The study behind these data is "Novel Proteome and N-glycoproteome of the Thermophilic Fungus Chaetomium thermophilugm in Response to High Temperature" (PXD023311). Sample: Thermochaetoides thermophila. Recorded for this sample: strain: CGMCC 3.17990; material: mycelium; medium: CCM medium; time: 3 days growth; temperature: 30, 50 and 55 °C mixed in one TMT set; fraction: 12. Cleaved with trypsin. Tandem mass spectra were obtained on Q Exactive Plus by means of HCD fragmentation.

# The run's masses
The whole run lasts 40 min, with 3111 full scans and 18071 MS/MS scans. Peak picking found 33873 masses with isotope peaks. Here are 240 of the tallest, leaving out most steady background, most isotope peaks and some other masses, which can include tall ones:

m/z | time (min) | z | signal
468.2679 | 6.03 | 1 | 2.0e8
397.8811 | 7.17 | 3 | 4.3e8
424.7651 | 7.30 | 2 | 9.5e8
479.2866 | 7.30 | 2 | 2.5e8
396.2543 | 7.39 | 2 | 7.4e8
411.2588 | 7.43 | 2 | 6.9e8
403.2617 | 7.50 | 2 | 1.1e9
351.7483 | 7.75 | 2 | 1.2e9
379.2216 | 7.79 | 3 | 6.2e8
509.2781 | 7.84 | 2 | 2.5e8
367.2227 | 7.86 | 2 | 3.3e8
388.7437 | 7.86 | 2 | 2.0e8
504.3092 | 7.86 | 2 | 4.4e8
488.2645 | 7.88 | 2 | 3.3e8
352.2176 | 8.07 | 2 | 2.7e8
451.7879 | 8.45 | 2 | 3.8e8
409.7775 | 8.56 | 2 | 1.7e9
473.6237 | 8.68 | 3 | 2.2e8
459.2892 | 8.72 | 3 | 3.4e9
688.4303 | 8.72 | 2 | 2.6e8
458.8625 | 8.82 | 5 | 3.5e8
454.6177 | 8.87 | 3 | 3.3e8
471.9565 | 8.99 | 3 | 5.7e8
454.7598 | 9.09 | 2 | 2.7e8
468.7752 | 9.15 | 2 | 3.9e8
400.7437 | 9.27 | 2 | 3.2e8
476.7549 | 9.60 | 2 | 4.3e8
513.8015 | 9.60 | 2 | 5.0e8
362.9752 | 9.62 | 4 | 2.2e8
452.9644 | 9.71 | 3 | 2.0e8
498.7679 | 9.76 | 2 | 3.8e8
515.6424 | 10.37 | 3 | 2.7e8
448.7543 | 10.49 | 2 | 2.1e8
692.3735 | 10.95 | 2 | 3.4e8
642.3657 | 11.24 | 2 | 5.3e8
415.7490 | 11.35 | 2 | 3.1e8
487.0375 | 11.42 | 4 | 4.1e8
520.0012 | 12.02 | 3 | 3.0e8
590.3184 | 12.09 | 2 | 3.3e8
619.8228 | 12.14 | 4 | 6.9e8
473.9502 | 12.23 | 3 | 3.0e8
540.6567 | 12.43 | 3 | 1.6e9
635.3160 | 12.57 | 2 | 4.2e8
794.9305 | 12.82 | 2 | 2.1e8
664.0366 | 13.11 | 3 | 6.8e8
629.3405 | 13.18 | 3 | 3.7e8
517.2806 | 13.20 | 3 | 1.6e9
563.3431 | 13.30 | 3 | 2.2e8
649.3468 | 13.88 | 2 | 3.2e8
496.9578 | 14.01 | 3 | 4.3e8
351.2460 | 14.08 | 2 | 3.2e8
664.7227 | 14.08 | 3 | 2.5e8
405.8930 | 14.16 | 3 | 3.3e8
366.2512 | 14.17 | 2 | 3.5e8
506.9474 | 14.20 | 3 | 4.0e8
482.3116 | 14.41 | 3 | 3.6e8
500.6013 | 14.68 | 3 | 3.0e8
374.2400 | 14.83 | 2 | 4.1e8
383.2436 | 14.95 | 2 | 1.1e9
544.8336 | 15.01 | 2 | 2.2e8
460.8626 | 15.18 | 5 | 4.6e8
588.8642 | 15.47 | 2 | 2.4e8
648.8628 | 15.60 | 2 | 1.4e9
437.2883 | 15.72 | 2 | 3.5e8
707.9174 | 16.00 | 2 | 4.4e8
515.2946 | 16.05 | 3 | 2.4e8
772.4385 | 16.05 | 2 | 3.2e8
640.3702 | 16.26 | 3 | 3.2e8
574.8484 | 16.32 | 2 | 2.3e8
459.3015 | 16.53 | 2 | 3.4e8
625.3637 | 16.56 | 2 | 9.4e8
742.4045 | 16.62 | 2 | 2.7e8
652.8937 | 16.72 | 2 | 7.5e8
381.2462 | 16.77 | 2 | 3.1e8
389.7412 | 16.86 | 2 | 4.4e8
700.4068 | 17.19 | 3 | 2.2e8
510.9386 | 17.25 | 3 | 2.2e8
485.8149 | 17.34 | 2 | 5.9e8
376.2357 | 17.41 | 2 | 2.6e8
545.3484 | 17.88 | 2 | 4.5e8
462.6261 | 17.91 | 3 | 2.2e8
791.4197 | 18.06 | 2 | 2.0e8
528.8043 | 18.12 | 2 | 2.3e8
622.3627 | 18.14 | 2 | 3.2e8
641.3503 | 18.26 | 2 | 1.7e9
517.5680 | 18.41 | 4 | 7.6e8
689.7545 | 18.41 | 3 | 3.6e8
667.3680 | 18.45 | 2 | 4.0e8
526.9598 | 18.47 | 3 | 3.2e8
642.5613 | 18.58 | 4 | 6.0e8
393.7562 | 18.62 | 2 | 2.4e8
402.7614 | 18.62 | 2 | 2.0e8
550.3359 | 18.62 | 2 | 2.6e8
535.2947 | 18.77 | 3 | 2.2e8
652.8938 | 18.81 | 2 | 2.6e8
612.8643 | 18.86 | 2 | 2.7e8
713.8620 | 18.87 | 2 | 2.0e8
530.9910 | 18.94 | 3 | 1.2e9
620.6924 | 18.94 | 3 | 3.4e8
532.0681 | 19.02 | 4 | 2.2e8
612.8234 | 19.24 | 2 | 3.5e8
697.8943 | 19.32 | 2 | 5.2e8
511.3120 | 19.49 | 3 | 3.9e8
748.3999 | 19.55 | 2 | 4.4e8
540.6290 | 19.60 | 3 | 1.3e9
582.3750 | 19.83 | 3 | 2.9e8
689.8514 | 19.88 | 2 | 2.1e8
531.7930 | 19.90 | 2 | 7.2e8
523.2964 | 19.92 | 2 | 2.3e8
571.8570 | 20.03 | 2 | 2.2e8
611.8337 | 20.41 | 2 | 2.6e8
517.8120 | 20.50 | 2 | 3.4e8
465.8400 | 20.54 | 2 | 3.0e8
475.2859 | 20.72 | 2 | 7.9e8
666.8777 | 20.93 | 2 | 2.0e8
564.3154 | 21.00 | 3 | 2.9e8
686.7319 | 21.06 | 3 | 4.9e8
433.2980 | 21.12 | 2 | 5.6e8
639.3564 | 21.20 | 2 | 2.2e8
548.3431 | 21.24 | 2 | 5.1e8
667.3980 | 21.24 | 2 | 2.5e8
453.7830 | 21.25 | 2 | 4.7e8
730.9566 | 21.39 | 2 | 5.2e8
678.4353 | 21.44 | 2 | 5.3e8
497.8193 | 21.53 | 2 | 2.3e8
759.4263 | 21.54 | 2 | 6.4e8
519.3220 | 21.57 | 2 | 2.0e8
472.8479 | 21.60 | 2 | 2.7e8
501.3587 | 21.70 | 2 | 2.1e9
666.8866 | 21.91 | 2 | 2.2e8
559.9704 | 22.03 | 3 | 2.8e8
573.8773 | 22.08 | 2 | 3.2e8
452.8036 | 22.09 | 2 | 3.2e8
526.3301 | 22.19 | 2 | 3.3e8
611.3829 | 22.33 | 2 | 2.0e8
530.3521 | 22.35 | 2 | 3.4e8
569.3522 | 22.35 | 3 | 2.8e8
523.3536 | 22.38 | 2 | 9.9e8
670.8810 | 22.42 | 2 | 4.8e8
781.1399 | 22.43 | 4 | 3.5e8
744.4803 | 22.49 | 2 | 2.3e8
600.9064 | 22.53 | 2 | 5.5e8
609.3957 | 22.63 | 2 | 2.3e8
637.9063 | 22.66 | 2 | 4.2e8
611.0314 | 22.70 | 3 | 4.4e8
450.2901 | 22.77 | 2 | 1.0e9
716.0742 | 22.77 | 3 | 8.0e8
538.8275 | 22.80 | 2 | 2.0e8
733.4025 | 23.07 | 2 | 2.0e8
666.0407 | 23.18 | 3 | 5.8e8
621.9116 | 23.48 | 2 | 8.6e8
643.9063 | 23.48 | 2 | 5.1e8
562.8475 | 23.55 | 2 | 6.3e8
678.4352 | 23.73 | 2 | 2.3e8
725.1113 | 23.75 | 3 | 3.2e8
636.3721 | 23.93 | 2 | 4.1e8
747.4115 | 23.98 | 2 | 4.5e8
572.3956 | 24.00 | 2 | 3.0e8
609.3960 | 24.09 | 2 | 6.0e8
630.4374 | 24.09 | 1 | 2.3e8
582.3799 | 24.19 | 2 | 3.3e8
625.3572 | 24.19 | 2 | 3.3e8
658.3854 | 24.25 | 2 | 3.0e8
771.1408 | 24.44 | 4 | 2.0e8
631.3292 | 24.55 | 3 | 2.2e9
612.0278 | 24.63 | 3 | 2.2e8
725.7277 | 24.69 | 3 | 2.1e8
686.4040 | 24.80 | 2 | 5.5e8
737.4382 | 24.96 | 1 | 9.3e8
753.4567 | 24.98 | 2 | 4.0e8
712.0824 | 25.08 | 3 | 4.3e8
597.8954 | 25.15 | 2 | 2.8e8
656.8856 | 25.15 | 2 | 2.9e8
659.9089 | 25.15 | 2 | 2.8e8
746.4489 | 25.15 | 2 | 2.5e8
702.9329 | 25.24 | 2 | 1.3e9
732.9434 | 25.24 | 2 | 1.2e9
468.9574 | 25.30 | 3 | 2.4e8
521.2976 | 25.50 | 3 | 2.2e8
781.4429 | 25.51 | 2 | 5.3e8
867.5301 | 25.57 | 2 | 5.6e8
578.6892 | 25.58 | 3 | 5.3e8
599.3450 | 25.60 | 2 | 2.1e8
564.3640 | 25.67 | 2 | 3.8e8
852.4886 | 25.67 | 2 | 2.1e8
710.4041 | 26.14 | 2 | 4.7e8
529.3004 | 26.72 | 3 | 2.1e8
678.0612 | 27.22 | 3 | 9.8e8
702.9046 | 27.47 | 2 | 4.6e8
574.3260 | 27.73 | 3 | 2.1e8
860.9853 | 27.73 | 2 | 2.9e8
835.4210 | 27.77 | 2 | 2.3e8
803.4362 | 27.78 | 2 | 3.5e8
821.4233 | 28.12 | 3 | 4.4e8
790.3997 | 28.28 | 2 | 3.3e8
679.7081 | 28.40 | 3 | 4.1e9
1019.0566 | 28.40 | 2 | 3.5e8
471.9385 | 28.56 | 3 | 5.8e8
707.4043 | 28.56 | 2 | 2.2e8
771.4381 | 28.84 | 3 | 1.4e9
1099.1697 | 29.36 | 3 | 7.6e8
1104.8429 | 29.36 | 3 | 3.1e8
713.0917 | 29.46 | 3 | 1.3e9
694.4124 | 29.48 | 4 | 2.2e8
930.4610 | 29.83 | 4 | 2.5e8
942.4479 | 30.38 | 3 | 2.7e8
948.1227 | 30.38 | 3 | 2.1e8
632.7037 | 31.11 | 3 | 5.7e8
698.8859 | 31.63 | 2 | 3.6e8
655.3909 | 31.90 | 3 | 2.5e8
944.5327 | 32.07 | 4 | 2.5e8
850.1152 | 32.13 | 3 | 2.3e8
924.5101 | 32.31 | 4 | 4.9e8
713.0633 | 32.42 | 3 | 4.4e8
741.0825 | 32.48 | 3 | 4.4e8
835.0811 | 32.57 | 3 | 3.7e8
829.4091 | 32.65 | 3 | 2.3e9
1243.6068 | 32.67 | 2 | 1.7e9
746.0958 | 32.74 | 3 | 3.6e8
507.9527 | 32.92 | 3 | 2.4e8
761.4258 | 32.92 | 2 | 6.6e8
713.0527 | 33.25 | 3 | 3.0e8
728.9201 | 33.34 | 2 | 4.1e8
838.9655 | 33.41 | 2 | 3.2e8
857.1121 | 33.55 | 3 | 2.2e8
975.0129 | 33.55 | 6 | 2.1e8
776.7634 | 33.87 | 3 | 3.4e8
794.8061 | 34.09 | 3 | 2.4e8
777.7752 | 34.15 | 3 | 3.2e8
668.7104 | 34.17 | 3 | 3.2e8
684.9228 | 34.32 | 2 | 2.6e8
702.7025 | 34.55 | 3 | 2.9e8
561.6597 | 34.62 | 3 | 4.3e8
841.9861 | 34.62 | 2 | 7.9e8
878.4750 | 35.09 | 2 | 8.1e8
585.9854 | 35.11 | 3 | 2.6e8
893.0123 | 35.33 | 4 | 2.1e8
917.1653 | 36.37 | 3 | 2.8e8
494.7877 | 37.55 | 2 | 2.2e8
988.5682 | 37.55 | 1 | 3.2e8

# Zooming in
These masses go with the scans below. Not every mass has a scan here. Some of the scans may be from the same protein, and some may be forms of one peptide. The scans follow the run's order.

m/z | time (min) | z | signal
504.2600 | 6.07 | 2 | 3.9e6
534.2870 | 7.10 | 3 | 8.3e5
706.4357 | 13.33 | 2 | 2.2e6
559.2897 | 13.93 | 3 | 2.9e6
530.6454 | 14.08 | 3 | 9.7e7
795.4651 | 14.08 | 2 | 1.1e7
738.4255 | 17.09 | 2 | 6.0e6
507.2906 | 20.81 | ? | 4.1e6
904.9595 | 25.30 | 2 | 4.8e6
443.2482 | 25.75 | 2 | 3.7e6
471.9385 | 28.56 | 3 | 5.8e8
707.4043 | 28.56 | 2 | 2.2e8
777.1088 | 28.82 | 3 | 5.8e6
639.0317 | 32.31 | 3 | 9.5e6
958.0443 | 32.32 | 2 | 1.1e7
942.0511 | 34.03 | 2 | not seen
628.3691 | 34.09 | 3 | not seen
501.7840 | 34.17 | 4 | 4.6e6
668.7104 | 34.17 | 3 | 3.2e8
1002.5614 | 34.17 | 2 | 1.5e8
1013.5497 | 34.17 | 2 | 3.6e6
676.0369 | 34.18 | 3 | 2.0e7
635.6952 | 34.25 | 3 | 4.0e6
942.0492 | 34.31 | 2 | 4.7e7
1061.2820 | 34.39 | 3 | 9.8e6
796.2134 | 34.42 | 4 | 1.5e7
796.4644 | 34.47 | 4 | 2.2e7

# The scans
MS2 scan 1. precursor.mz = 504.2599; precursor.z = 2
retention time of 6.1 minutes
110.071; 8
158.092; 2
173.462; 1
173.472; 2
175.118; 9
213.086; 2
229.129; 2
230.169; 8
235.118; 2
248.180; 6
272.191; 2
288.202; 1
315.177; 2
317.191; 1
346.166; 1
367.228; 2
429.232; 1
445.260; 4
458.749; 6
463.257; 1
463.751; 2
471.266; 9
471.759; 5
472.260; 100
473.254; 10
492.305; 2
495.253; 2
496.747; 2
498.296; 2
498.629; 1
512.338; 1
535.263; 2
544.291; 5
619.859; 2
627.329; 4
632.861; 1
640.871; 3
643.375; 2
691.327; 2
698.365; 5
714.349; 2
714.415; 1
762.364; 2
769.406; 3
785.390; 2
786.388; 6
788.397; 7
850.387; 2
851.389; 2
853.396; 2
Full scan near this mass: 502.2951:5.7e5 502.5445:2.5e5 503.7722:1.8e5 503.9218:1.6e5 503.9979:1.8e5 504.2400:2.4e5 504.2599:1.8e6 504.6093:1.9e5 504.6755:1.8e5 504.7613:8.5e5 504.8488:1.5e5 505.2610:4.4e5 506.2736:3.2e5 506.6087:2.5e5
Proposed sequence: [TMT6plex]-GADAM[Oxidation]AAR
Probability correct: 99%
Close rivals: -
From: Putative dihydroorotate protein (CTHT_0037330, G0S7X5, Chaetomium thermophilum)
Ion assignments: y1-NH3+ = 158.09, y1+ = 175.12, y2-NH3+ = 229.13, tag ion = 230.17, y3+ = 317.19, a3+ = 445.26, y5-CH4SO+ = 471.27, precursor-CH4SO++ = 472.26, b3+ = 473.25, precursor-H2O++ = 495.25, y5+ = 535.26, b4+ = 544.29, b5-CH4SO+ = 627.33, b5+ = 691.33, b6-CH4SO+ = 698.37, b6+ = 762.36, b7-CH4SO+ = 769.41

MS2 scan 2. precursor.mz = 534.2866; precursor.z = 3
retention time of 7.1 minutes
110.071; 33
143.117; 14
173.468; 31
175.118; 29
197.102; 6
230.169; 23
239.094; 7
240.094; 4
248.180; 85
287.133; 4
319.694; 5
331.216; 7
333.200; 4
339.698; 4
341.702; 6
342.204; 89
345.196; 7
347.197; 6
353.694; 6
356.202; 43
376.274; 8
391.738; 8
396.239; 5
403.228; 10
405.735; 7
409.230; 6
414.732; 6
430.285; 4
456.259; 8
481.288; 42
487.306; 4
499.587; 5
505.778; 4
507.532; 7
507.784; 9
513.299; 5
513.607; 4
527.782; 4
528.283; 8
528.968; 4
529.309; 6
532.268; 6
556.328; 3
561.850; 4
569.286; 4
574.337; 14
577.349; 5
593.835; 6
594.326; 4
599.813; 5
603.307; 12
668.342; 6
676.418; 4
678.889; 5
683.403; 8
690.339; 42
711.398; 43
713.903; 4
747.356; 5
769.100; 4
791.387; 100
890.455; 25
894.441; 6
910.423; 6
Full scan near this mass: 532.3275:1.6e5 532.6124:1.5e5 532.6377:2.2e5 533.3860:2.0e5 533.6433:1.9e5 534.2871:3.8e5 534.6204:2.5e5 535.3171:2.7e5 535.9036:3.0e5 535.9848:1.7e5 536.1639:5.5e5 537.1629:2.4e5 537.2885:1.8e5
Proposed sequence: no peptide assigned

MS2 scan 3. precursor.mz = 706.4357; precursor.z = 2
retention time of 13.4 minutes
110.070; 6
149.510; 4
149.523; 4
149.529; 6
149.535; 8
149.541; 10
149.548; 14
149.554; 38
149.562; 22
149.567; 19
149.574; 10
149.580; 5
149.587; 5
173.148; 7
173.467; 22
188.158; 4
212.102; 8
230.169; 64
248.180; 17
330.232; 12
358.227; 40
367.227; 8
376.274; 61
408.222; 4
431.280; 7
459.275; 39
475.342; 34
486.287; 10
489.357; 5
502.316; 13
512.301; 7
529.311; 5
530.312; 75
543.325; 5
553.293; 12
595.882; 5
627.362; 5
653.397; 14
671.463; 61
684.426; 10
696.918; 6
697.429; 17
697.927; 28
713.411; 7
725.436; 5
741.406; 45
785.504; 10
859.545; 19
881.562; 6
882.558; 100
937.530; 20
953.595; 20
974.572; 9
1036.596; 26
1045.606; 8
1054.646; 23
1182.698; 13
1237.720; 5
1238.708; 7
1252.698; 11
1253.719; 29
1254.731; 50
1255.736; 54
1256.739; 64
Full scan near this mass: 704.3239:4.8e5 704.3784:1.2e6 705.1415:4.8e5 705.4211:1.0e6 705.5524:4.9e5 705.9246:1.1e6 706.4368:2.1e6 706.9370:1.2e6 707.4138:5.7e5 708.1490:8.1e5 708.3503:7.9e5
Proposed sequence: [TMT6plex]-QTAPNPVVK[TMT6plex]
Probability correct: 99%
Close rivals: -
From: Uncharacterized protein CTHT_0071780 (CTHT_0071780, P0CT47, Chaetomium thermophilum)
Ion assignments: int. PN = 212.10, tag ion = 230.17, a1+ = 330.23, b1+ = 358.23, y1+ = 376.27, int. PNPV = 408.22, a2+ = 431.28, b2+ = 459.28, y2+ = 475.34, a3+ = 502.32, b3-H2O+ = 512.30, b3+ = 530.31, b4+ = 627.36, y4+ = 671.46, precursor-H2O++ = 697.43, precursor-NH3++ = 697.93, a5+ = 713.41, b5+ = 741.41, y5+ = 785.50, y6+ = 882.56, b7+ = 937.53, y7+ = 953.60, b8+ = 1036.60, y8+ = 1054.65

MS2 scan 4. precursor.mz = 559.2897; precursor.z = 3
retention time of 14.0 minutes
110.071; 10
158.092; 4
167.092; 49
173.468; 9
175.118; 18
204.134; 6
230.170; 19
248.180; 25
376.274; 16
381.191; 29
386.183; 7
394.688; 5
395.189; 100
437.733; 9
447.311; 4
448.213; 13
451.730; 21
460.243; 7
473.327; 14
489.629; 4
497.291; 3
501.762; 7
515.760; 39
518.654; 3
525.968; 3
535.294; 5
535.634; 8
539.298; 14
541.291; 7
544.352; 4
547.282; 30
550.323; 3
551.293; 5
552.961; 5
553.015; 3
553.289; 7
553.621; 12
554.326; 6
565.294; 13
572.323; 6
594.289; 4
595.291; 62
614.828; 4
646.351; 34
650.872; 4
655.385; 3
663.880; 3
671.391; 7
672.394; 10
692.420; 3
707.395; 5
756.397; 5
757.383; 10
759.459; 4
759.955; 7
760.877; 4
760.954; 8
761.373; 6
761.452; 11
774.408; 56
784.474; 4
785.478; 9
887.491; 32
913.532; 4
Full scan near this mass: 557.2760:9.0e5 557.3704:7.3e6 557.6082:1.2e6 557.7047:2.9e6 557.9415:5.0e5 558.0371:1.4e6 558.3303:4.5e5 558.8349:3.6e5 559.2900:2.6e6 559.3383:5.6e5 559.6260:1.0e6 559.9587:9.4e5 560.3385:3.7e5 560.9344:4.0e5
Proposed sequence: [TMT6plex]-SYDH[Carbamidomethyl]LQVVGSER
Probability correct: 90%
Close rivals: -
From: arginine--tRNA ligase (CTHT_0039930, G0S8Q1, Chaetomium thermophilum)
Ion assignments: Imm-H = 110.07, y1-NH3+ = 158.09, y1+ = 175.12, tag ion = 230.17, b4-H2O++ = 386.18, b4++ = 395.19, y4+ = 448.21, b5++ = 451.73, b6++ = 515.76, int. H[Carbamidomethyl]LQV = 535.29, y9++ = 541.29, y5+ = 547.28, precursor-H2O+++ = 553.29, precursor-H2O+++ 13C = 553.62, b7++ = 565.29, b3+ = 595.29, b8++ = 614.83, y6+ = 646.35, y7-H2O+ = 756.40, y7-NH3+ = 757.38, y7+ = 774.41, y8+ = 887.49

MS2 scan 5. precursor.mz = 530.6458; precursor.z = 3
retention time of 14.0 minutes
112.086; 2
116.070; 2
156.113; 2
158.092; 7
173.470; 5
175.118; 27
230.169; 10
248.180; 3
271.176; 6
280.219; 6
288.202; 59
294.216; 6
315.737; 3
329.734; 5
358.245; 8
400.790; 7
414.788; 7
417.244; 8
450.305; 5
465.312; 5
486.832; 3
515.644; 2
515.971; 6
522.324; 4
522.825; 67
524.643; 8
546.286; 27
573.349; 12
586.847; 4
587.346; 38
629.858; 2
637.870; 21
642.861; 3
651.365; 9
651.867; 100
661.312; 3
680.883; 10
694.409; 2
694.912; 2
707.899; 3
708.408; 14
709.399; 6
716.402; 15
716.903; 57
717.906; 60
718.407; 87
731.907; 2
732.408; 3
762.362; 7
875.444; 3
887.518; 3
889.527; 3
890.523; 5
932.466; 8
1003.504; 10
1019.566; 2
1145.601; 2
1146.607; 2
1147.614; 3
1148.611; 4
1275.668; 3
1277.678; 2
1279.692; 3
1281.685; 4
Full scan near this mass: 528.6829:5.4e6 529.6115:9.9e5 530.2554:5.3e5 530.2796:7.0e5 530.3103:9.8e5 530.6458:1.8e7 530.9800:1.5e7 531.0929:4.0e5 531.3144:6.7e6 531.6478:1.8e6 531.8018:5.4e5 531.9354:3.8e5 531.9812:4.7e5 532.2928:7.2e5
Proposed sequence: [TMT6plex]-K[TMT6plex]AGLTDEELR
Probability correct: 99%
Close rivals: -
From: arginine--tRNA ligase (CTHT_0039930, G0S8Q1, Chaetomium thermophilum)
Ion assignments: Imm-R-NH3 = 112.09, y1-NH3+ = 158.09, y1+ = 175.12, tag ion = 230.17, y2-NH3+ = 271.18, y2+ = 288.20, b1++ = 294.22, b2++ = 329.73, b3++ = 358.25, b4++ = 414.79, y3+ = 417.24, b5++ = 465.31, b6++ = 522.83, precursor-H2O+++ = 524.64, y4+ = 546.29, b7++ = 587.35, b8-H2O++ = 642.86, b8++ = 651.87, y5+ = 661.31, b9++ = 708.41, y6+ = 762.36, y7+ = 875.44, y8+ = 932.47, y9+ = 1003.50

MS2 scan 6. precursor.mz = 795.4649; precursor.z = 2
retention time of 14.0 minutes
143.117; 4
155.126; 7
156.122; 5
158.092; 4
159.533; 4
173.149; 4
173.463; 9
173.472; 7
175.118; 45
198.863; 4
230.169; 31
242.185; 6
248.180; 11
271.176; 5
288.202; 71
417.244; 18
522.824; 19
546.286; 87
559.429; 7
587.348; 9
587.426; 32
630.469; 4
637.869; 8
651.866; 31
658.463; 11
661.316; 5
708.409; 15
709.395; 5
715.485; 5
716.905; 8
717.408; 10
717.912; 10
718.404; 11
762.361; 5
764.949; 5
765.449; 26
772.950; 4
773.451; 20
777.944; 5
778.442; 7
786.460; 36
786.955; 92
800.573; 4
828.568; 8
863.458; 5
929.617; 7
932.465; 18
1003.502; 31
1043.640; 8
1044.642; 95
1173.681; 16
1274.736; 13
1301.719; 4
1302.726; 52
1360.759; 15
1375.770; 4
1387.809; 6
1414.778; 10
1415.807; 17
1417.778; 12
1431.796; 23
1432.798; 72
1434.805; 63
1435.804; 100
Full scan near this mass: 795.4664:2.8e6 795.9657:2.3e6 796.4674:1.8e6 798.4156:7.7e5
Same neutral mass as scan 5, in a different charge state and at about the same time. Recurring here: scan 5's y1+, y2+, y3+, y4+, y5+, y6+, y8+ and y9+.
Proposed sequence: [TMT6plex]-K[TMT6plex]AGLTDEELR
Probability correct: 99%
Close rivals: -
From: arginine--tRNA ligase (CTHT_0039930, G0S8Q1, Chaetomium thermophilum)
Ion assignments: y1-NH3+ = 158.09, y1+ = 175.12, tag ion = 230.17, y2-NH3+ = 271.18, y2+ = 288.20, y3+ = 417.24, b6++ = 522.82, y4+ = 546.29, a1+ = 559.43, b7++ = 587.35, b1+ = 587.43, a2+ = 630.47, b8++ = 651.87, b2+ = 658.46, y5+ = 661.32, b9++ = 708.41, b3+ = 715.49, y6+ = 762.36, precursor-H2O++ = 786.46, precursor-NH3++ = 786.96, a4+ = 800.57, b4+ = 828.57, b5+ = 929.62, y8+ = 932.47, y9+ = 1003.50, b6+ = 1044.64, b7+ = 1173.68, a8+ = 1274.74, b8+ = 1302.73, a9+ = 1387.81, b9+ = 1415.81

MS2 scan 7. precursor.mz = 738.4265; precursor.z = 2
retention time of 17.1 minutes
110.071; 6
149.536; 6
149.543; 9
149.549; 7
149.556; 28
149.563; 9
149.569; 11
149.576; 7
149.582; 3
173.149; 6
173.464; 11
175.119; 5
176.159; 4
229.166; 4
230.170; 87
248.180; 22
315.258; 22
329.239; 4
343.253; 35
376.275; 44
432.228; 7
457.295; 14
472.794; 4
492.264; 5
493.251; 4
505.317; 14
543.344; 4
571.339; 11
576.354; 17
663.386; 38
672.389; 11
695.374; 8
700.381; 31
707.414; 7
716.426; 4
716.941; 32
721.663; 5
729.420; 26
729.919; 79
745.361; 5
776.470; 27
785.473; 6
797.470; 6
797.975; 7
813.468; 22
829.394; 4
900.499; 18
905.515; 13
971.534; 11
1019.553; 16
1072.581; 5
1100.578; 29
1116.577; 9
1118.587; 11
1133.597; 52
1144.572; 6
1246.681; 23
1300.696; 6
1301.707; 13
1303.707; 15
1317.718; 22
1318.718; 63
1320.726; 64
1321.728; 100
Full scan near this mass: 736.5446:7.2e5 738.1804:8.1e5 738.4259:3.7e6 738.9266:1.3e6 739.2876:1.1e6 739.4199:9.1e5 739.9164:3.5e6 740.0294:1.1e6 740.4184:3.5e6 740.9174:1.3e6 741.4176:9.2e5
Proposed sequence: [TMT6plex]-INNELSAEK[TMT6plex]
Probability correct: 99%
Close rivals: -
From: arginine--tRNA ligase (CTHT_0039930, G0S8Q1, Chaetomium thermophilum)
Ion assignments: tag ion = 230.17, a1+ = 315.26, b1+ = 343.25, y1+ = 376.28, b2+ = 457.30, y2+ = 505.32, a3+ = 543.34, b3+ = 571.34, y3+ = 576.35, y4+ = 663.39, a4+ = 672.39, b4+ = 700.38, precursor-H2O++ = 729.42, precursor-NH3++ = 729.92, y5+ = 776.47, a5+ = 785.47, b5+ = 813.47, b6+ = 900.50, y6+ = 905.52, b7+ = 971.53, y7+ = 1019.55, a8+ = 1072.58, b8+ = 1100.58, y8-NH3+ = 1116.58, y8+ = 1133.60

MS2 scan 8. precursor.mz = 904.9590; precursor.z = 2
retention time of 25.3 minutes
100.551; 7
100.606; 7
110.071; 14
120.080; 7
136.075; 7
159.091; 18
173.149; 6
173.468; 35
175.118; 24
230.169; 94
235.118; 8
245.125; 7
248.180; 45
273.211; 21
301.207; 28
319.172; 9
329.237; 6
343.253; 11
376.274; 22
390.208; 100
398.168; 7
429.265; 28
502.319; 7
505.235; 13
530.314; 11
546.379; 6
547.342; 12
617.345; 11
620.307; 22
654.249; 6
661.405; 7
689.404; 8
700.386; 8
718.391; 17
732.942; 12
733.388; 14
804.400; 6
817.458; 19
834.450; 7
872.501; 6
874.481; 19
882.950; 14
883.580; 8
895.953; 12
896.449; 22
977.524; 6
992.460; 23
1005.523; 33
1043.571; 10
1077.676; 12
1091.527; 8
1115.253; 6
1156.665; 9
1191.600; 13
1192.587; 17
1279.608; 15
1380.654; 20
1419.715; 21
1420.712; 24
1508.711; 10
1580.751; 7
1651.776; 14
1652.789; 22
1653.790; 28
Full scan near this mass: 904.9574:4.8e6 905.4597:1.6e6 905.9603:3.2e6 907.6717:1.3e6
Proposed sequence: [TMT6plex]-AQTSTVGMWIDAGSR
Probability correct: 99%
Close rivals: -
From: mitochondrial processing peptidase (CTHT_0055060, G0SBW8, Chaetomium thermophilum)
Ion assignments: Imm-W = 159.09, y1+ = 175.12, tag ion = 230.17, y2-NH3+ = 245.13, a1+ = 273.21, b1+ = 301.21, y3+ = 319.17, y4+ = 390.21, b2+ = 429.27, a3+ = 502.32, y5+ = 505.24, b3+ = 530.31, b4+ = 617.35, b5-H2O+ = 700.39, b5+ = 718.39, y7+ = 804.40, b6+ = 817.46, b7+ = 874.48, precursor-H2O++ = 895.95, precursor-NH3++ = 896.45, a8+ = 977.52, y9+ = 992.46, b8+ = 1005.52, y10+ = 1091.53, b9+ = 1191.60, y12+ = 1279.61, y13+ = 1380.65, b11+ = 1419.72, b11+ 13C = 1420.71, y14+ = 1508.71

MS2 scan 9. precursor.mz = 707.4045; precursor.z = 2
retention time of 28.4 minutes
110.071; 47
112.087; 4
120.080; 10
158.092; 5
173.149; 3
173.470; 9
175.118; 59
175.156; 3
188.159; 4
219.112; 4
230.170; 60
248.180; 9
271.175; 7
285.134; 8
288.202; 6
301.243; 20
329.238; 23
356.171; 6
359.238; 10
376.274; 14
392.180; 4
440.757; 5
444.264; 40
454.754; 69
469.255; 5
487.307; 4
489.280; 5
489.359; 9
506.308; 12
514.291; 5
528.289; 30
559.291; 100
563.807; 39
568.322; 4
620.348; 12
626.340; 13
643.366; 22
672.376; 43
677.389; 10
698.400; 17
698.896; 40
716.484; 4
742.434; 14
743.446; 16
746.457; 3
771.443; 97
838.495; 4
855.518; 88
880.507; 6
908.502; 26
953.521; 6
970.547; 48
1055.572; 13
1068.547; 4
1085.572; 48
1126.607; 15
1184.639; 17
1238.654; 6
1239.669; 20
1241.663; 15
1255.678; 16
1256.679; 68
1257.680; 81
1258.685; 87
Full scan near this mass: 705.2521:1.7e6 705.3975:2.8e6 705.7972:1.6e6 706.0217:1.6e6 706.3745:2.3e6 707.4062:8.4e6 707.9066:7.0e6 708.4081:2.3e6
Proposed sequence: [TMT6plex]-VDDLVHFALR
Probability correct: 99%
Close rivals: -
From: mitochondrial processing peptidase (CTHT_0055060, G0SBW8, Chaetomium thermophilum)
Ion assignments: Imm-H = 110.07, Imm-R-NH3 = 112.09, Imm-F = 120.08, y1-NH3+ = 158.09, y1+ = 175.12, int. FA = 219.11, tag ion = 230.17, y2-NH3+ = 271.18, int. HF = 285.13, y2+ = 288.20, a1+ = 301.24, b1+ = 329.24, int. HFA = 356.17, y3+ = 359.24, b2+ = 444.26, b6++ = 454.75, int. HFAL = 469.26, y4-NH3+ = 489.28, y4+ = 506.31, b7++ = 528.29, b3+ = 559.29, b8++ = 563.81, b9++ = 620.35, y5-NH3+ = 626.34, y5+ = 643.37, b4+ = 672.38, precursor-H2O++ = 698.40, precursor-NH3++ = 698.90, y6+ = 742.43, a5+ = 743.45, b5+ = 771.44, y7-NH3+ = 838.50, y7+ = 855.52, a6+ = 880.51, b6+ = 908.50, y8-NH3+ = 953.52, y8+ = 970.55, b7+ = 1055.57, y9-NH3+ = 1068.55, y9+ = 1085.57, b8+ = 1126.61

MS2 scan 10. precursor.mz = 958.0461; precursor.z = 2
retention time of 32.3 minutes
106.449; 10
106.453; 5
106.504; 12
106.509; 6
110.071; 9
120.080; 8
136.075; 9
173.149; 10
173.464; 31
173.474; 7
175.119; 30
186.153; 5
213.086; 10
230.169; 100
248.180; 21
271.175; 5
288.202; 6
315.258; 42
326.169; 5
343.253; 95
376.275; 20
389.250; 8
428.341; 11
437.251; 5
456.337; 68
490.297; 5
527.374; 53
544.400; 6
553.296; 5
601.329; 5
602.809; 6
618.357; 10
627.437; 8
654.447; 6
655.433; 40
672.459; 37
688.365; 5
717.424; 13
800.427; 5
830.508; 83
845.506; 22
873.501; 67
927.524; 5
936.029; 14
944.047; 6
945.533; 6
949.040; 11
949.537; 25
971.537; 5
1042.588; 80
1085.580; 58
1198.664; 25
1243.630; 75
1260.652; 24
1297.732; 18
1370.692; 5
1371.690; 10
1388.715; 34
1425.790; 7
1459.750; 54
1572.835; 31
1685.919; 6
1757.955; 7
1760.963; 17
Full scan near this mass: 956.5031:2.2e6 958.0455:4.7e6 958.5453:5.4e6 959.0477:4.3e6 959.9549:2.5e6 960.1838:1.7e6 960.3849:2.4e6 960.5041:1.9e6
Proposed sequence: [TMT6plex]-LLAQW[Dioxidation]PDIVQTTLR
Probability correct: 90%
Close rivals: -
From: arginine--tRNA ligase (CTHT_0039930, G0S8Q1, Chaetomium thermophilum)
Ion assignments: y1+ = 175.12, int. PD = 213.09, tag ion = 230.17, y2-NH3+ = 271.18, y2+ = 288.20, a1+ = 315.26, int. PDI = 326.17, b1+ = 343.25, y3+ = 389.25, a2+ = 428.34, b2+ = 456.34, y4+ = 490.30, b3+ = 527.37, int. PDIVQ = 553.30, y5-NH3+ = 601.33, y5+ = 618.36, a4+ = 627.44, b4+ = 655.43, y6+ = 717.42, y7+ = 830.51, a5+ = 845.51, b5+ = 873.50, y8-H2O+ = 927.52, y8+ = 945.53, precursor-H2O++ = 949.04, precursor-NH3++ = 949.54, y9+ = 1042.59, b7+ = 1085.58, b8+ = 1198.66, y10-NH3+ = 1243.63, y10+ = 1260.65, b9+ = 1297.73, y11-H2O+ = 1370.69, y11-NH3+ = 1371.69, y11+ = 1388.72, b10+ = 1425.79, y12+ = 1459.75, y13+ = 1572.84

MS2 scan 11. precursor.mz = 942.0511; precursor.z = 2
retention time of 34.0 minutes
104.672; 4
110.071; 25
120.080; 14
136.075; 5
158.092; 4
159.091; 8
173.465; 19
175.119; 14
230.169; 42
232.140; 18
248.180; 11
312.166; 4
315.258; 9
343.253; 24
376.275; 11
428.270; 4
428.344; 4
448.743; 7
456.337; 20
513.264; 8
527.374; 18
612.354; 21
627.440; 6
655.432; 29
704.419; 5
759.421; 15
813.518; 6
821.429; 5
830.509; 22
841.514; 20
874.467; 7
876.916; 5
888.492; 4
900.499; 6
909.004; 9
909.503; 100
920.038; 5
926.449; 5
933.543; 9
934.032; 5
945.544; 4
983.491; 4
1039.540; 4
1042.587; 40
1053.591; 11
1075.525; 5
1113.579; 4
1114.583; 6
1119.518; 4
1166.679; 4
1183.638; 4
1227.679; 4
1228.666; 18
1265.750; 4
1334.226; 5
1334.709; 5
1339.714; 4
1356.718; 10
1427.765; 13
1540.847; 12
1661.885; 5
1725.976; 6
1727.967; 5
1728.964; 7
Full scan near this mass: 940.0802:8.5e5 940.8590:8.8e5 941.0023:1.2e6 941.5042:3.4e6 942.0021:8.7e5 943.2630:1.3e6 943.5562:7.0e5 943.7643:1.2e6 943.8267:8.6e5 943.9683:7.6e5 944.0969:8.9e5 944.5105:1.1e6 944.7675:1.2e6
Relative to scan 10, the neutral mass is about 31.99 Da lighter. Shared peaks include that scan's b1+, b2+, b3+, b4+, y1+, y7+, y8+ and y9+. Shifted by that mass: scan 10's b5+ to 841.51, b7+ to 1053.59, b8+ to 1166.68, b9+ to 1265.75, y10+ to 1228.67.
Proposed sequence: [TMT6plex]-LLAQWPDIVQTTLR
Probability correct: 99%
Close rivals: -
From: arginine--tRNA ligase (CTHT_0039930, G0S8Q1, Chaetomium thermophilum)
Ion assignments: y1-NH3+ = 158.09, Imm-W = 159.09, y1+ = 175.12, tag ion = 230.17, a1+ = 315.26, b1+ = 343.25, a2+ = 428.34, b2+ = 456.34, b3+ = 527.37, a4+ = 627.44, b4+ = 655.43, a5+ = 813.52, y7+ = 830.51, b5+ = 841.51, precursor-NH3++ = 933.54, y8+ = 945.54, y9+ = 1042.59, b7+ = 1053.59, b8+ = 1166.68, y10+ = 1228.67, b9+ = 1265.75, y11+ = 1356.72, y12+ = 1427.77, y13+ = 1540.85

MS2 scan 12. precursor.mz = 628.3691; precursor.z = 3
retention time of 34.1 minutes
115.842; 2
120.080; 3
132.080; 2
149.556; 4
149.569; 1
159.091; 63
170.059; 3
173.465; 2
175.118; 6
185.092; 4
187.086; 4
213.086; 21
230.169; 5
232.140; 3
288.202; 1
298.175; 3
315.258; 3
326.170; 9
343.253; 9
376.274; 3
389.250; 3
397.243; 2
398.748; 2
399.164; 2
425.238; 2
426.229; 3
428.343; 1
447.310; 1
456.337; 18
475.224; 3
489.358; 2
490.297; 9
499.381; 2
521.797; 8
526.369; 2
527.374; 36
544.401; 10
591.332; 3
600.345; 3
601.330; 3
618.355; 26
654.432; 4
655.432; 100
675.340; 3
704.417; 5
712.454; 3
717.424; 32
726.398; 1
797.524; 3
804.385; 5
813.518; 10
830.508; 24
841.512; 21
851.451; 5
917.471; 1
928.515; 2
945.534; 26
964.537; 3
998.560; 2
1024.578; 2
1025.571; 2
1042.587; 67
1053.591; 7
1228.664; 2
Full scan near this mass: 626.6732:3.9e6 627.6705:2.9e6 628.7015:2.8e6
The same neutral mass as scan 11, in a different charge state and at about the same time. Shared peaks include that scan's b4+, b5+, b7+, y1+, y7+, y8+, y9+ and y10+.
Proposed sequence: [TMT6plex]-LLAQWPDIVQTTLR
Probability correct: 99%
Close rivals: -
From: arginine--tRNA ligase (CTHT_0039930, G0S8Q1, Chaetomium thermophilum)
Ion assignments: Imm-W = 159.09, y1+ = 175.12, int. PD-CO = 185.09, int. PD = 213.09, tag ion = 230.17, y2+ = 288.20, a1+ = 315.26, int. PDI = 326.17, b1+ = 343.25, y3+ = 389.25, int. WPD = 399.16, int. PDIV = 425.24, a2+ = 428.34, b2+ = 456.34, y4+ = 490.30, a3+ = 499.38, y9++ = 521.80, b3+ = 527.37, y5-H2O+ = 600.35, y5-NH3+ = 601.33, y5+ = 618.36, b4+ = 655.43, y6+ = 717.42, a5+ = 813.52, y7+ = 830.51, b5+ = 841.51, y8-NH3+ = 928.52, y8+ = 945.53, y9-H2O+ = 1024.58, y9+ = 1042.59, b7+ = 1053.59, y10+ = 1228.66

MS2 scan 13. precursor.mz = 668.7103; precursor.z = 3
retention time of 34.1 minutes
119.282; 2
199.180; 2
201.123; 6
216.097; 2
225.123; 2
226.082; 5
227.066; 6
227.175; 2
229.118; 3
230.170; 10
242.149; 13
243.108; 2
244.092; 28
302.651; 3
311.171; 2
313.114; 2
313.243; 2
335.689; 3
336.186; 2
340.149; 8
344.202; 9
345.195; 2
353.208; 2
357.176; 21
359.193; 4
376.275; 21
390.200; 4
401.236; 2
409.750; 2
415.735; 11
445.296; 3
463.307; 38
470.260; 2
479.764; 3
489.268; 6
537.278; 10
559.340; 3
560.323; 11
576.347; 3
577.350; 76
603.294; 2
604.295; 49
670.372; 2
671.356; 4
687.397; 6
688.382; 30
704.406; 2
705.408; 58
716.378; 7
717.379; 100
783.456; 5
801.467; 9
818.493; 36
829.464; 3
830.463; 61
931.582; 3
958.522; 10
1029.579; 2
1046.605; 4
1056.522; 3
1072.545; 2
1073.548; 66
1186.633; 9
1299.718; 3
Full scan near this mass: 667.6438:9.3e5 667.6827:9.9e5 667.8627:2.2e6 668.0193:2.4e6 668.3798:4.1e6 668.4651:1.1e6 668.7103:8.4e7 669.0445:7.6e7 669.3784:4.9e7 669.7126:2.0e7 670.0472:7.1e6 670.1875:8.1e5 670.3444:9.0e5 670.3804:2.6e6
Proposed sequence: [TMT6plex]-C[Carbamidomethyl]VDILQDILQNSK[TMT6plex]
Probability correct: 99%
Close rivals: -
From: mitochondrial processing peptidase (CTHT_0055060, G0SBW8, Chaetomium thermophilum)
Ion assignments: int. IL-CO = 199.18, int. DI-CO = 201.12, int. QD-CO = 216.10, int. IL = 227.18, int. DI = 229.12, tag ion = 230.17, int. LQ = 242.15, int. QN = 243.11, int. QD = 244.09, y4-H2O++ = 344.20, y4++ = 353.21, int. LQD = 357.18, y1+ = 376.28, b1+ = 390.20, y5-NH3++ = 401.24, y5++ = 409.75, y2-H2O+ = 445.30, y2+ = 463.31, int. DILQ = 470.26, b2+ = 489.27, y3-H2O+ = 559.34, y3-NH3+ = 560.32, y3+ = 577.35, b3+ = 604.30, y4-H2O+ = 687.40, y4-NH3+ = 688.38, y4+ = 705.41, b4+ = 717.38, y5-NH3+ = 801.47, y5+ = 818.49, b5+ = 830.46, y6+ = 931.58, b6+ = 958.52, y7-NH3+ = 1029.58, y7+ = 1046.61, b7-NH3+ = 1056.52, b7+ = 1073.55, b8+ = 1186.63, b9+ = 1299.72

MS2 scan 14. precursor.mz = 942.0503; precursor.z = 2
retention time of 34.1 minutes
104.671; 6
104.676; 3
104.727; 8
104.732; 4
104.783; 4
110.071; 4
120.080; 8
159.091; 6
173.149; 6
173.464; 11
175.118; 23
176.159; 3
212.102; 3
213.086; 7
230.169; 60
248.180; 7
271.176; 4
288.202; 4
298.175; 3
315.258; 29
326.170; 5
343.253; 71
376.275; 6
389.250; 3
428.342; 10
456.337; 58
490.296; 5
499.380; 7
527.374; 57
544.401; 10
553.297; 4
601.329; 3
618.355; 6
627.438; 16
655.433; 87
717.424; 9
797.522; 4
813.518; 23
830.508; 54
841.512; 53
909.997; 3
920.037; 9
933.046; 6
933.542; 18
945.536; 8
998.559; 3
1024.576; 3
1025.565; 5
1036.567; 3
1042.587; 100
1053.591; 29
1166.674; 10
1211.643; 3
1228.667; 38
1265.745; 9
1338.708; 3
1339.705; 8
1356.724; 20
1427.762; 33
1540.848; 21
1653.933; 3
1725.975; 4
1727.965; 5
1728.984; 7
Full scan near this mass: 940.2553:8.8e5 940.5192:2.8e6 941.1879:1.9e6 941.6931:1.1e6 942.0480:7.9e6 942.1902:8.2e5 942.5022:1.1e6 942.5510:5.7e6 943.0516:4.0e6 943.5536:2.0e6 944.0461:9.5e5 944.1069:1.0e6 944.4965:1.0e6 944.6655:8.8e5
The same neutral mass as scan 12, at another charge and at about the same time. Recurring here: that scan's y3+, y4+, y5+, y6+, y7+, y8+, y9+ and y10+.
Proposed sequence: [TMT6plex]-LLAQWPDIVQTTLR
Probability correct: 99%
Close rivals: -
From: arginine--tRNA ligase (CTHT_0039930, G0S8Q1, Chaetomium thermophilum)
Ion assignments: Imm-W = 159.09, y1+ = 175.12, int. PD = 213.09, tag ion = 230.17, y2-NH3+ = 271.18, y2+ = 288.20, a1+ = 315.26, int. PDI = 326.17, b1+ = 343.25, y3+ = 389.25, a2+ = 428.34, b2+ = 456.34, y4+ = 490.30, a3+ = 499.38, b3+ = 527.37, int. PDIVQ = 553.30, y5-NH3+ = 601.33, y5+ = 618.36, a4+ = 627.44, b4+ = 655.43, y6+ = 717.42, a5+ = 813.52, y7+ = 830.51, b5+ = 841.51, precursor-H2O++ = 933.05, precursor-NH3++ = 933.54, y8+ = 945.54, y9-H2O+ = 1024.58, y9-NH3+ = 1025.57, b7-NH3+ = 1036.57, y9+ = 1042.59, b7+ = 1053.59, b8+ = 1166.67, y10-NH3+ = 1211.64, y10+ = 1228.67, b9+ = 1265.75, y11-H2O+ = 1338.71, y11-NH3+ = 1339.71, y11+ = 1356.72, y12+ = 1427.76, y13+ = 1540.85

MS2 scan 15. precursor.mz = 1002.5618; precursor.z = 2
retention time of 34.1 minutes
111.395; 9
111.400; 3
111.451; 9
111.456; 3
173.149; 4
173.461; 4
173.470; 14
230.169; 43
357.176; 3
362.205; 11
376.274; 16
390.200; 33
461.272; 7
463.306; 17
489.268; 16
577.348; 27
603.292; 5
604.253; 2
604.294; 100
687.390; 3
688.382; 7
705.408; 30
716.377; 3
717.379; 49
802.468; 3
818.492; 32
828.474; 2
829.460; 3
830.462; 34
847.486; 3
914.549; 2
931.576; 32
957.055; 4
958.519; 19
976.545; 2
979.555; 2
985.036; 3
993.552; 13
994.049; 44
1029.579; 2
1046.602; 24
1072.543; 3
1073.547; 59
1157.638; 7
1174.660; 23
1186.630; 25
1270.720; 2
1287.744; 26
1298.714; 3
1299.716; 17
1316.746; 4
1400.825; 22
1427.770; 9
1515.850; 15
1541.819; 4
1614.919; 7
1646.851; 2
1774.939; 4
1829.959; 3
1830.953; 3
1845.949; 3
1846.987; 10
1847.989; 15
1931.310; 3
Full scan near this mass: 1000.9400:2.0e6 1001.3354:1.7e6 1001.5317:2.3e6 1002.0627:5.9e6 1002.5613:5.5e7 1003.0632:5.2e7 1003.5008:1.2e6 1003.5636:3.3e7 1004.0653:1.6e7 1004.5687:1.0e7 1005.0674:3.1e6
The same neutral mass as scan 13, at another charge and at about the same time. Shared peaks include that scan's b9+, y1+, y2+, y3+, y4+, y5+, y6+ and y7+.
Proposed sequence: [TMT6plex]-C[Carbamidomethyl]VDILQDILQNSK[TMT6plex]
Probability correct: 99%
Close rivals: -
From: mitochondrial processing peptidase (CTHT_0055060, G0SBW8, Chaetomium thermophilum)
Ion assignments: tag ion = 230.17, int. LQD = 357.18, a1+ = 362.21, y1+ = 376.27, b1+ = 390.20, a2+ = 461.27, y2+ = 463.31, b2+ = 489.27, y3+ = 577.35, b3+ = 604.29, y4-H2O+ = 687.39, y4-NH3+ = 688.38, y4+ = 705.41, b4+ = 717.38, a5+ = 802.47, y5+ = 818.49, b5+ = 830.46, y6-NH3+ = 914.55, y6+ = 931.58, b6+ = 958.52, precursor-H2O++ = 993.55, precursor-NH3++ = 994.05, y7-NH3+ = 1029.58, y7+ = 1046.60, b7+ = 1073.55, y8-NH3+ = 1157.64, y8+ = 1174.66, b8+ = 1186.63, y9-NH3+ = 1270.72, y9+ = 1287.74, b9+ = 1299.72, y10+ = 1400.83, b10+ = 1427.77, y11+ = 1515.85, b11+ = 1541.82, y12+ = 1614.92

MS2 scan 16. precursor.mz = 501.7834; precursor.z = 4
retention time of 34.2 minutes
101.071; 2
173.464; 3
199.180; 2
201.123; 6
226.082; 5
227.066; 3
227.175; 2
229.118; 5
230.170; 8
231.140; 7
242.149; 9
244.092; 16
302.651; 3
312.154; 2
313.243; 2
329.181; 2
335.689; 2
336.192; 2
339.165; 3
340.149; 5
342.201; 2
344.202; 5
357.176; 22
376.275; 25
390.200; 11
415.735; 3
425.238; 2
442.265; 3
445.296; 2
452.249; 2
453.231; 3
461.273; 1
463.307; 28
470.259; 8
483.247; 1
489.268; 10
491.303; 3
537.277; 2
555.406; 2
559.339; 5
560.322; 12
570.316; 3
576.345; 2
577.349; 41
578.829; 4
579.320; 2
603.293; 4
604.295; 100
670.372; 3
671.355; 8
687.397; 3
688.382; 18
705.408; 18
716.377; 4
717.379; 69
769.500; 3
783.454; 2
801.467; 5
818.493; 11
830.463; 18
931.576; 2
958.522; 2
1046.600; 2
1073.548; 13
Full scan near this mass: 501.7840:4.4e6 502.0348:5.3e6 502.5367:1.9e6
Same neutral mass as scan 15, in a different charge state and at about the same time. Shared peaks include that scan's b7+, y1+, y2+, y3+, y4+, y5+, y6+ and y7+.
Proposed sequence: [TMT6plex]-C[Carbamidomethyl]VDILQDILQNSK[TMT6plex]
Probability correct: 99%
Close rivals: -
From: mitochondrial processing peptidase (CTHT_0055060, G0SBW8, Chaetomium thermophilum)
Ion assignments: Imm-Q = 101.07, int. IL-CO = 199.18, int. DI-CO = 201.12, int. IL = 227.18, int. DI = 229.12, tag ion = 230.17, int. LQ = 242.15, int. QD = 244.09, int. DIL = 342.20, y4-H2O++ = 344.20, int. LQD = 357.18, y1+ = 376.28, b1+ = 390.20, y2-H2O+ = 445.30, a2+ = 461.27, y2+ = 463.31, int. DILQ = 470.26, b2+ = 489.27, y3-H2O+ = 559.34, y3-NH3+ = 560.32, y3+ = 577.35, y8-H2O++ = 578.83, y8-NH3++ = 579.32, b3+ = 604.30, y4-H2O+ = 687.40, y4-NH3+ = 688.38, y4+ = 705.41, b4+ = 717.38, y5-NH3+ = 801.47, y5+ = 818.49, b5+ = 830.46, y6+ = 931.58, b6+ = 958.52, y7+ = 1046.60, b7+ = 1073.55

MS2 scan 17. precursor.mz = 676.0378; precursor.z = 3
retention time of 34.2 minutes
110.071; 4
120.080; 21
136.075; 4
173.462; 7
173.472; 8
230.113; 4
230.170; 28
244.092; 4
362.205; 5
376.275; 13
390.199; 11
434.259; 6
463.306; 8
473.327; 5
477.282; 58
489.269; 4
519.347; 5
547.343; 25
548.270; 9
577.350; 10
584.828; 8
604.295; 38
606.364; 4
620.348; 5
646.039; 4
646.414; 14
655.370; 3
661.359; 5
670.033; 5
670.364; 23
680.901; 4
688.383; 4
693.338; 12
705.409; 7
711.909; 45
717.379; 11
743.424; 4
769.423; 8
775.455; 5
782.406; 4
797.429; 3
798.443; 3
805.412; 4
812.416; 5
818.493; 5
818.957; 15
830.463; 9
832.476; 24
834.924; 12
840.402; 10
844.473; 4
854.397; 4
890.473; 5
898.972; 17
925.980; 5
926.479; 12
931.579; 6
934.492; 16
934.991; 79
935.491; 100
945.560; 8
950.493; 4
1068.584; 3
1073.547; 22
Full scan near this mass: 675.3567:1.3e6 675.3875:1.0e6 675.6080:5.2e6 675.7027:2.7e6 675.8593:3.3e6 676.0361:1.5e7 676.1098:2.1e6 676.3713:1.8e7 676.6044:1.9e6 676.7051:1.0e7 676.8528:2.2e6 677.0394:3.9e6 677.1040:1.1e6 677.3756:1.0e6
Against scan 13, this peptide measures about 21.98 Da heavier. Shared peaks include that scan's b4+, b5+, y1+, y2+, y3+, y4+, y5+ and y6+. Moved by the same mass: that scan's y7+ to 1068.58.
Proposed sequence: [TMT6plex]-C[Carbamidomethyl]VDILQDILQNSK[TMT6plex], carrying a sodium ion in place of a proton (+21.982 Da) at an undetermined site
Probability correct: 90%
Close rivals: -
From: mitochondrial processing peptidase (CTHT_0055060, G0SBW8, Chaetomium thermophilum)
Ion assignments: tag ion = 230.17, a1+ = 362.21, y1+ = 376.28, b1+ = 390.20, y2+ = 463.31, b2+ = 489.27, y3+ = 577.35, b3+ = 604.30, y9++ = 655.37, precursor-H2O+++ = 670.03, precursor-NH3+++ = 670.36, y4-NH3+ = 688.38, y4+ = 705.41, y10++ = 711.91, b4+ = 717.38, y11++ = 769.42, y5+ = 818.49, y12++ = 818.96, b5+ = 830.46, y6+ = 931.58, y7+ = 1068.58

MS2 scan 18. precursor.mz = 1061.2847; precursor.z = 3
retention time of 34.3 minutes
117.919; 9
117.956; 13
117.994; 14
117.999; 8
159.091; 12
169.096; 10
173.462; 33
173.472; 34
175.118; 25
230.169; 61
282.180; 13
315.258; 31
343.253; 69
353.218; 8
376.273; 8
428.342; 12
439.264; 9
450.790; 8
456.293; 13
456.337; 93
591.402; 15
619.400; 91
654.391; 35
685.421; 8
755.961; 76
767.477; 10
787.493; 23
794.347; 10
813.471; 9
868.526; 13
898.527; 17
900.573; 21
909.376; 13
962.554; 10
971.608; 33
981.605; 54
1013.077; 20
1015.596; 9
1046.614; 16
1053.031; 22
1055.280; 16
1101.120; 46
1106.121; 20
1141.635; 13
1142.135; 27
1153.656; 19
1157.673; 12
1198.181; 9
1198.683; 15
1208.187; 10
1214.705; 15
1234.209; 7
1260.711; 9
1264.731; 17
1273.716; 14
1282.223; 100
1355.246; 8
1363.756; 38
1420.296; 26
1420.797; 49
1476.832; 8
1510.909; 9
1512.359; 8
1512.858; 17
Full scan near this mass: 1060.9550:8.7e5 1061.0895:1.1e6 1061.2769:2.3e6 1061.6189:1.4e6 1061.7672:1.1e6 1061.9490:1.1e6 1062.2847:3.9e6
Proposed sequence: [TMT6plex]-IIYPALAWTQGLDK[TMT6plex]GDLTLPTPALR
Probability correct: 99%
Close rivals: -
From: arginine--tRNA ligase (CTHT_0039930, G0S8Q1, Chaetomium thermophilum)
Ion assignments: Imm-W = 159.09, int. PA = 169.10, y1+ = 175.12, tag ion = 230.17, int. PAL = 282.18, a1+ = 315.26, b1+ = 343.25, int. PALA = 353.22, a2+ = 428.34, y4-NH3+ = 439.26, y4+ = 456.29, b2+ = 456.34, a3+ = 591.40, b3+ = 619.40, y6+ = 654.39, y12++ = 755.96, y7+ = 767.48, b5+ = 787.49, y13++ = 813.47, y8+ = 868.53, y15++ = 898.53, b6+ = 900.57, y16++ = 962.55, b7+ = 971.61, y9+ = 981.61, y17++ = 1013.08, precursor-H2O+++ = 1055.28, b16++ = 1101.12, y18++ = 1106.12, y19++ = 1141.64, y19++ 13C = 1142.14, y11+ = 1153.66, y20++ = 1198.18, y20++ 13C = 1198.68, b18++ = 1208.19, b19++ = 1264.73, y22-NH3++ = 1273.72, y22++ = 1282.22, y24++ = 1420.30, y24++ 13C = 1420.80, y12+ = 1510.91

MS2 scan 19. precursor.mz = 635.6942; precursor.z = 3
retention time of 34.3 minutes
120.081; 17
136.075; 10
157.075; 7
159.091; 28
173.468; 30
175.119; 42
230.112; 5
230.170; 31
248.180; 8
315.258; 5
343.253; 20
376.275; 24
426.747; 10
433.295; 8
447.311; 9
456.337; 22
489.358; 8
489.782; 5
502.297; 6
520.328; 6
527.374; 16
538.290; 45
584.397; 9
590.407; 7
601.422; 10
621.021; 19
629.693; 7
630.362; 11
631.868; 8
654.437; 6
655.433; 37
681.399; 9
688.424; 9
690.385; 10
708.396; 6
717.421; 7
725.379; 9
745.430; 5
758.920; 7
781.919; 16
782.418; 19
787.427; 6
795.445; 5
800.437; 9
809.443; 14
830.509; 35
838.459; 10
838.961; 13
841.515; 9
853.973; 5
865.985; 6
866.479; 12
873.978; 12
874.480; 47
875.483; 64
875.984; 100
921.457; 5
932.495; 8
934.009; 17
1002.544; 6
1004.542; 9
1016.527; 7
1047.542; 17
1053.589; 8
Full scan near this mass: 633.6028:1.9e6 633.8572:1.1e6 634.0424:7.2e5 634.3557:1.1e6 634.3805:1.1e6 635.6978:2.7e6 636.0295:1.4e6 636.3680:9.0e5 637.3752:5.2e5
Against scan 11, this peptide measures about 21.97 Da heavier. The peaks in common include scan 11's b1+, b2+, b3+, b4+, b5+, y1+ and y7+.
Proposed sequence: [TMT6plex]-LLAQWPDIVQTTLR + a sodium ion in place of a proton (+21.982 Da) (site open)
Probability correct: 90%
Close rivals: -
From: arginine--tRNA ligase (CTHT_0039930, G0S8Q1, Chaetomium thermophilum)
Ion assignments: Imm-W = 159.09, y1+ = 175.12, tag ion = 230.17, a1+ = 315.26, b1+ = 343.25, b2+ = 456.34, b3+ = 527.37, precursor-H2O+++ = 629.69, b4+ = 655.43, y6+ = 717.42, y12++ = 725.38, y13++ = 781.92, y13++ 13C = 782.42, y7+ = 830.51, b5+ = 841.52, y9-NH3+ = 1047.54

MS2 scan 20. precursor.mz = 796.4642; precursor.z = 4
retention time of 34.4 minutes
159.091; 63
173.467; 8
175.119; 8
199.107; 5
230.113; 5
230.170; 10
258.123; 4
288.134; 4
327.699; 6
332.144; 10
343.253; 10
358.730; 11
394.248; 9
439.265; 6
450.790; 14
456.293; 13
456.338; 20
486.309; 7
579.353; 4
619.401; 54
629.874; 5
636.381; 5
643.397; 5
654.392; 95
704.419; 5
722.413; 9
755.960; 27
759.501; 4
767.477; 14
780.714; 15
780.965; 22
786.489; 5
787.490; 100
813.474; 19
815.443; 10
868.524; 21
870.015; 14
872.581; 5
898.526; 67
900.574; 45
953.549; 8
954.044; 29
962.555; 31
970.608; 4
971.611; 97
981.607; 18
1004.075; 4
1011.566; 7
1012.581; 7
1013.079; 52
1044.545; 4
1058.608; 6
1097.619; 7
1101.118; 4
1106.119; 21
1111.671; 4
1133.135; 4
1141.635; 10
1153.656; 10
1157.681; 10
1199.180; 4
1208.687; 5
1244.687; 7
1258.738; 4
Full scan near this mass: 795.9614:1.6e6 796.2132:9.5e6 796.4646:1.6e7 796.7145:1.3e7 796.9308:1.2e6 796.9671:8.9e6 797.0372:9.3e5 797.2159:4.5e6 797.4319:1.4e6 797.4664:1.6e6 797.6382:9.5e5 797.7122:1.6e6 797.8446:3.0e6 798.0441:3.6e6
Proposed sequence: [TMT6plex]-IIYPALAWTQGLDK[TMT6plex]GDLTLPTPALR with an M+1 precursor
Probability correct: 99%
Close rivals: -
From: arginine--tRNA ligase (CTHT_0039930, G0S8Q1, Chaetomium thermophilum)
Ion assignments: Imm-W = 159.09, y1+ = 175.12, int. PT = 199.11, int. TQ = 230.11, tag ion = 230.17, int. AW = 258.12, int. WT = 288.13, y6++ = 327.70, b1+ = 343.25, y4-NH3+ = 439.27, y4+ = 456.29, b2+ = 456.34, b3+ = 619.40, y6-H2O+ = 636.38, int. GLDK[TMT6plex] = 643.40, y6+ = 654.39, y12++ = 755.96, y7+ = 767.48, b5+ = 787.49, y13++ = 813.47, y8+ = 868.52, y14++ = 870.02, a6+ = 872.58, y15++ = 898.53, b6+ = 900.57, y16-H2O++ = 953.55, y16-NH3++ = 954.04, y16++ = 962.56, b7+ = 971.61, y9+ = 981.61, y17-H2O++ = 1004.08, y17++ = 1013.08, b16++ = 1101.12, y18++ = 1106.12, y19++ = 1141.64, y11+ = 1153.66, b8+ = 1157.68, b18-H2O++ = 1199.18, b9+ = 1258.74

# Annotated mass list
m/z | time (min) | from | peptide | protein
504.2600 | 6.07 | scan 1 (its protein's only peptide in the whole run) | [TMT6plex]-GADAM[Oxidation]AAR | Putative dihydroorotate protein (G0S7X5) (rests on one peptide)
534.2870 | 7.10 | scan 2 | unknown | -
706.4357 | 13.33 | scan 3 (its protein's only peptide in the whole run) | [TMT6plex]-QTAPNPVVK[TMT6plex] | CTHT_0071780 (rests on one peptide)
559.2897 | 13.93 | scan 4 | [TMT6plex]-SYDH[Carbamidomethyl]LQVVGSER | arginine--tRNA ligase (G0S8Q1)
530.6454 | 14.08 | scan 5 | [TMT6plex]-K[TMT6plex]AGLTDEELR | arginine--tRNA ligase (G0S8Q1)
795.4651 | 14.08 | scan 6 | [TMT6plex]-K[TMT6plex]AGLTDEELR | arginine--tRNA ligase (G0S8Q1)
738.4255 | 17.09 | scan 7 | [TMT6plex]-INNELSAEK[TMT6plex] | arginine--tRNA ligase (G0S8Q1)
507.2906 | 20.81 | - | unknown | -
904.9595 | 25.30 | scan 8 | [TMT6plex]-AQTSTVGMWIDAGSR | mitochondrial processing peptidase (G0SBW8)
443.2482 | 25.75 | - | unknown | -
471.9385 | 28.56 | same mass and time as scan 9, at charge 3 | [TMT6plex]-VDDLVHFALR | mitochondrial processing peptidase (G0SBW8)
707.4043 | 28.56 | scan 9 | [TMT6plex]-VDDLVHFALR | mitochondrial processing peptidase (G0SBW8)
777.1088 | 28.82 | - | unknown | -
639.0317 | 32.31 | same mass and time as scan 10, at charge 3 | [TMT6plex]-LLAQW[Dioxidation]PDIVQTTLR | arginine--tRNA ligase (G0S8Q1)
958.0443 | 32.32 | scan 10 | [TMT6plex]-LLAQW[Dioxidation]PDIVQTTLR | arginine--tRNA ligase (G0S8Q1)
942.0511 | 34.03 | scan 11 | [TMT6plex]-LLAQWPDIVQTTLR | arginine--tRNA ligase (G0S8Q1)
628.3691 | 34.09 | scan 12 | [TMT6plex]-LLAQWPDIVQTTLR | arginine--tRNA ligase (G0S8Q1)
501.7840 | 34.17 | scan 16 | [TMT6plex]-C[Carbamidomethyl]VDILQDILQNSK[TMT6plex] | mitochondrial processing peptidase (G0SBW8)
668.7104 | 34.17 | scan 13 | [TMT6plex]-C[Carbamidomethyl]VDILQDILQNSK[TMT6plex] | mitochondrial processing peptidase (G0SBW8)
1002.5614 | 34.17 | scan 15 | [TMT6plex]-C[Carbamidomethyl]VDILQDILQNSK[TMT6plex] | mitochondrial processing peptidase (G0SBW8)
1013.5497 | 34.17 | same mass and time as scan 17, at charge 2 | [TMT6plex]-C[Carbamidomethyl]VDILQDILQNSK[TMT6plex] with a sodium ion in place of a proton (+21.982 Da); the site is not settled | mitochondrial processing peptidase (G0SBW8)
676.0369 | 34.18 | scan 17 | [TMT6plex]-C[Carbamidomethyl]VDILQDILQNSK[TMT6plex] + a sodium ion in place of a proton (+21.982 Da) (site open) | mitochondrial processing peptidase (G0SBW8)
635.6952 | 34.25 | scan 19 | [TMT6plex]-LLAQWPDIVQTTLR and a sodium ion in place of a proton (+21.982 Da), position not fixed by the fragments | arginine--tRNA ligase (G0S8Q1)
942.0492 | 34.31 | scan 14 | [TMT6plex]-LLAQWPDIVQTTLR | arginine--tRNA ligase (G0S8Q1)
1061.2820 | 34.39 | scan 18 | [TMT6plex]-IIYPALAWTQGLDK[TMT6plex]GDLTLPTPALR | arginine--tRNA ligase (G0S8Q1)
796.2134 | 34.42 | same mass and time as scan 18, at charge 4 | [TMT6plex]-IIYPALAWTQGLDK[TMT6plex]GDLTLPTPALR | arginine--tRNA ligase (G0S8Q1)
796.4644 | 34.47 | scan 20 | [TMT6plex]-IIYPALAWTQGLDK[TMT6plex]GDLTLPTPALR with an M+1 precursor | arginine--tRNA ligase (G0S8Q1)

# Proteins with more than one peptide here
- Scans 4, 5, 6, 7, 10, 11, 12, 14, 18, 19 and 20: 5 peptides of arginine--tRNA ligase (CTHT_0039930, G0S8Q1, Chaetomium thermophilum). These scans cover residues 57-81, 242-250, 535-544, 562-575 and 596-607 of its 639 residues.
- Scans 8, 9, 13, 15, 16 and 17: 3 peptides of mitochondrial processing peptidase (CTHT_0055060, G0SBW8, Chaetomium thermophilum). These scans cover residues 97-111, 174-186 and 399-408 of its 513 residues.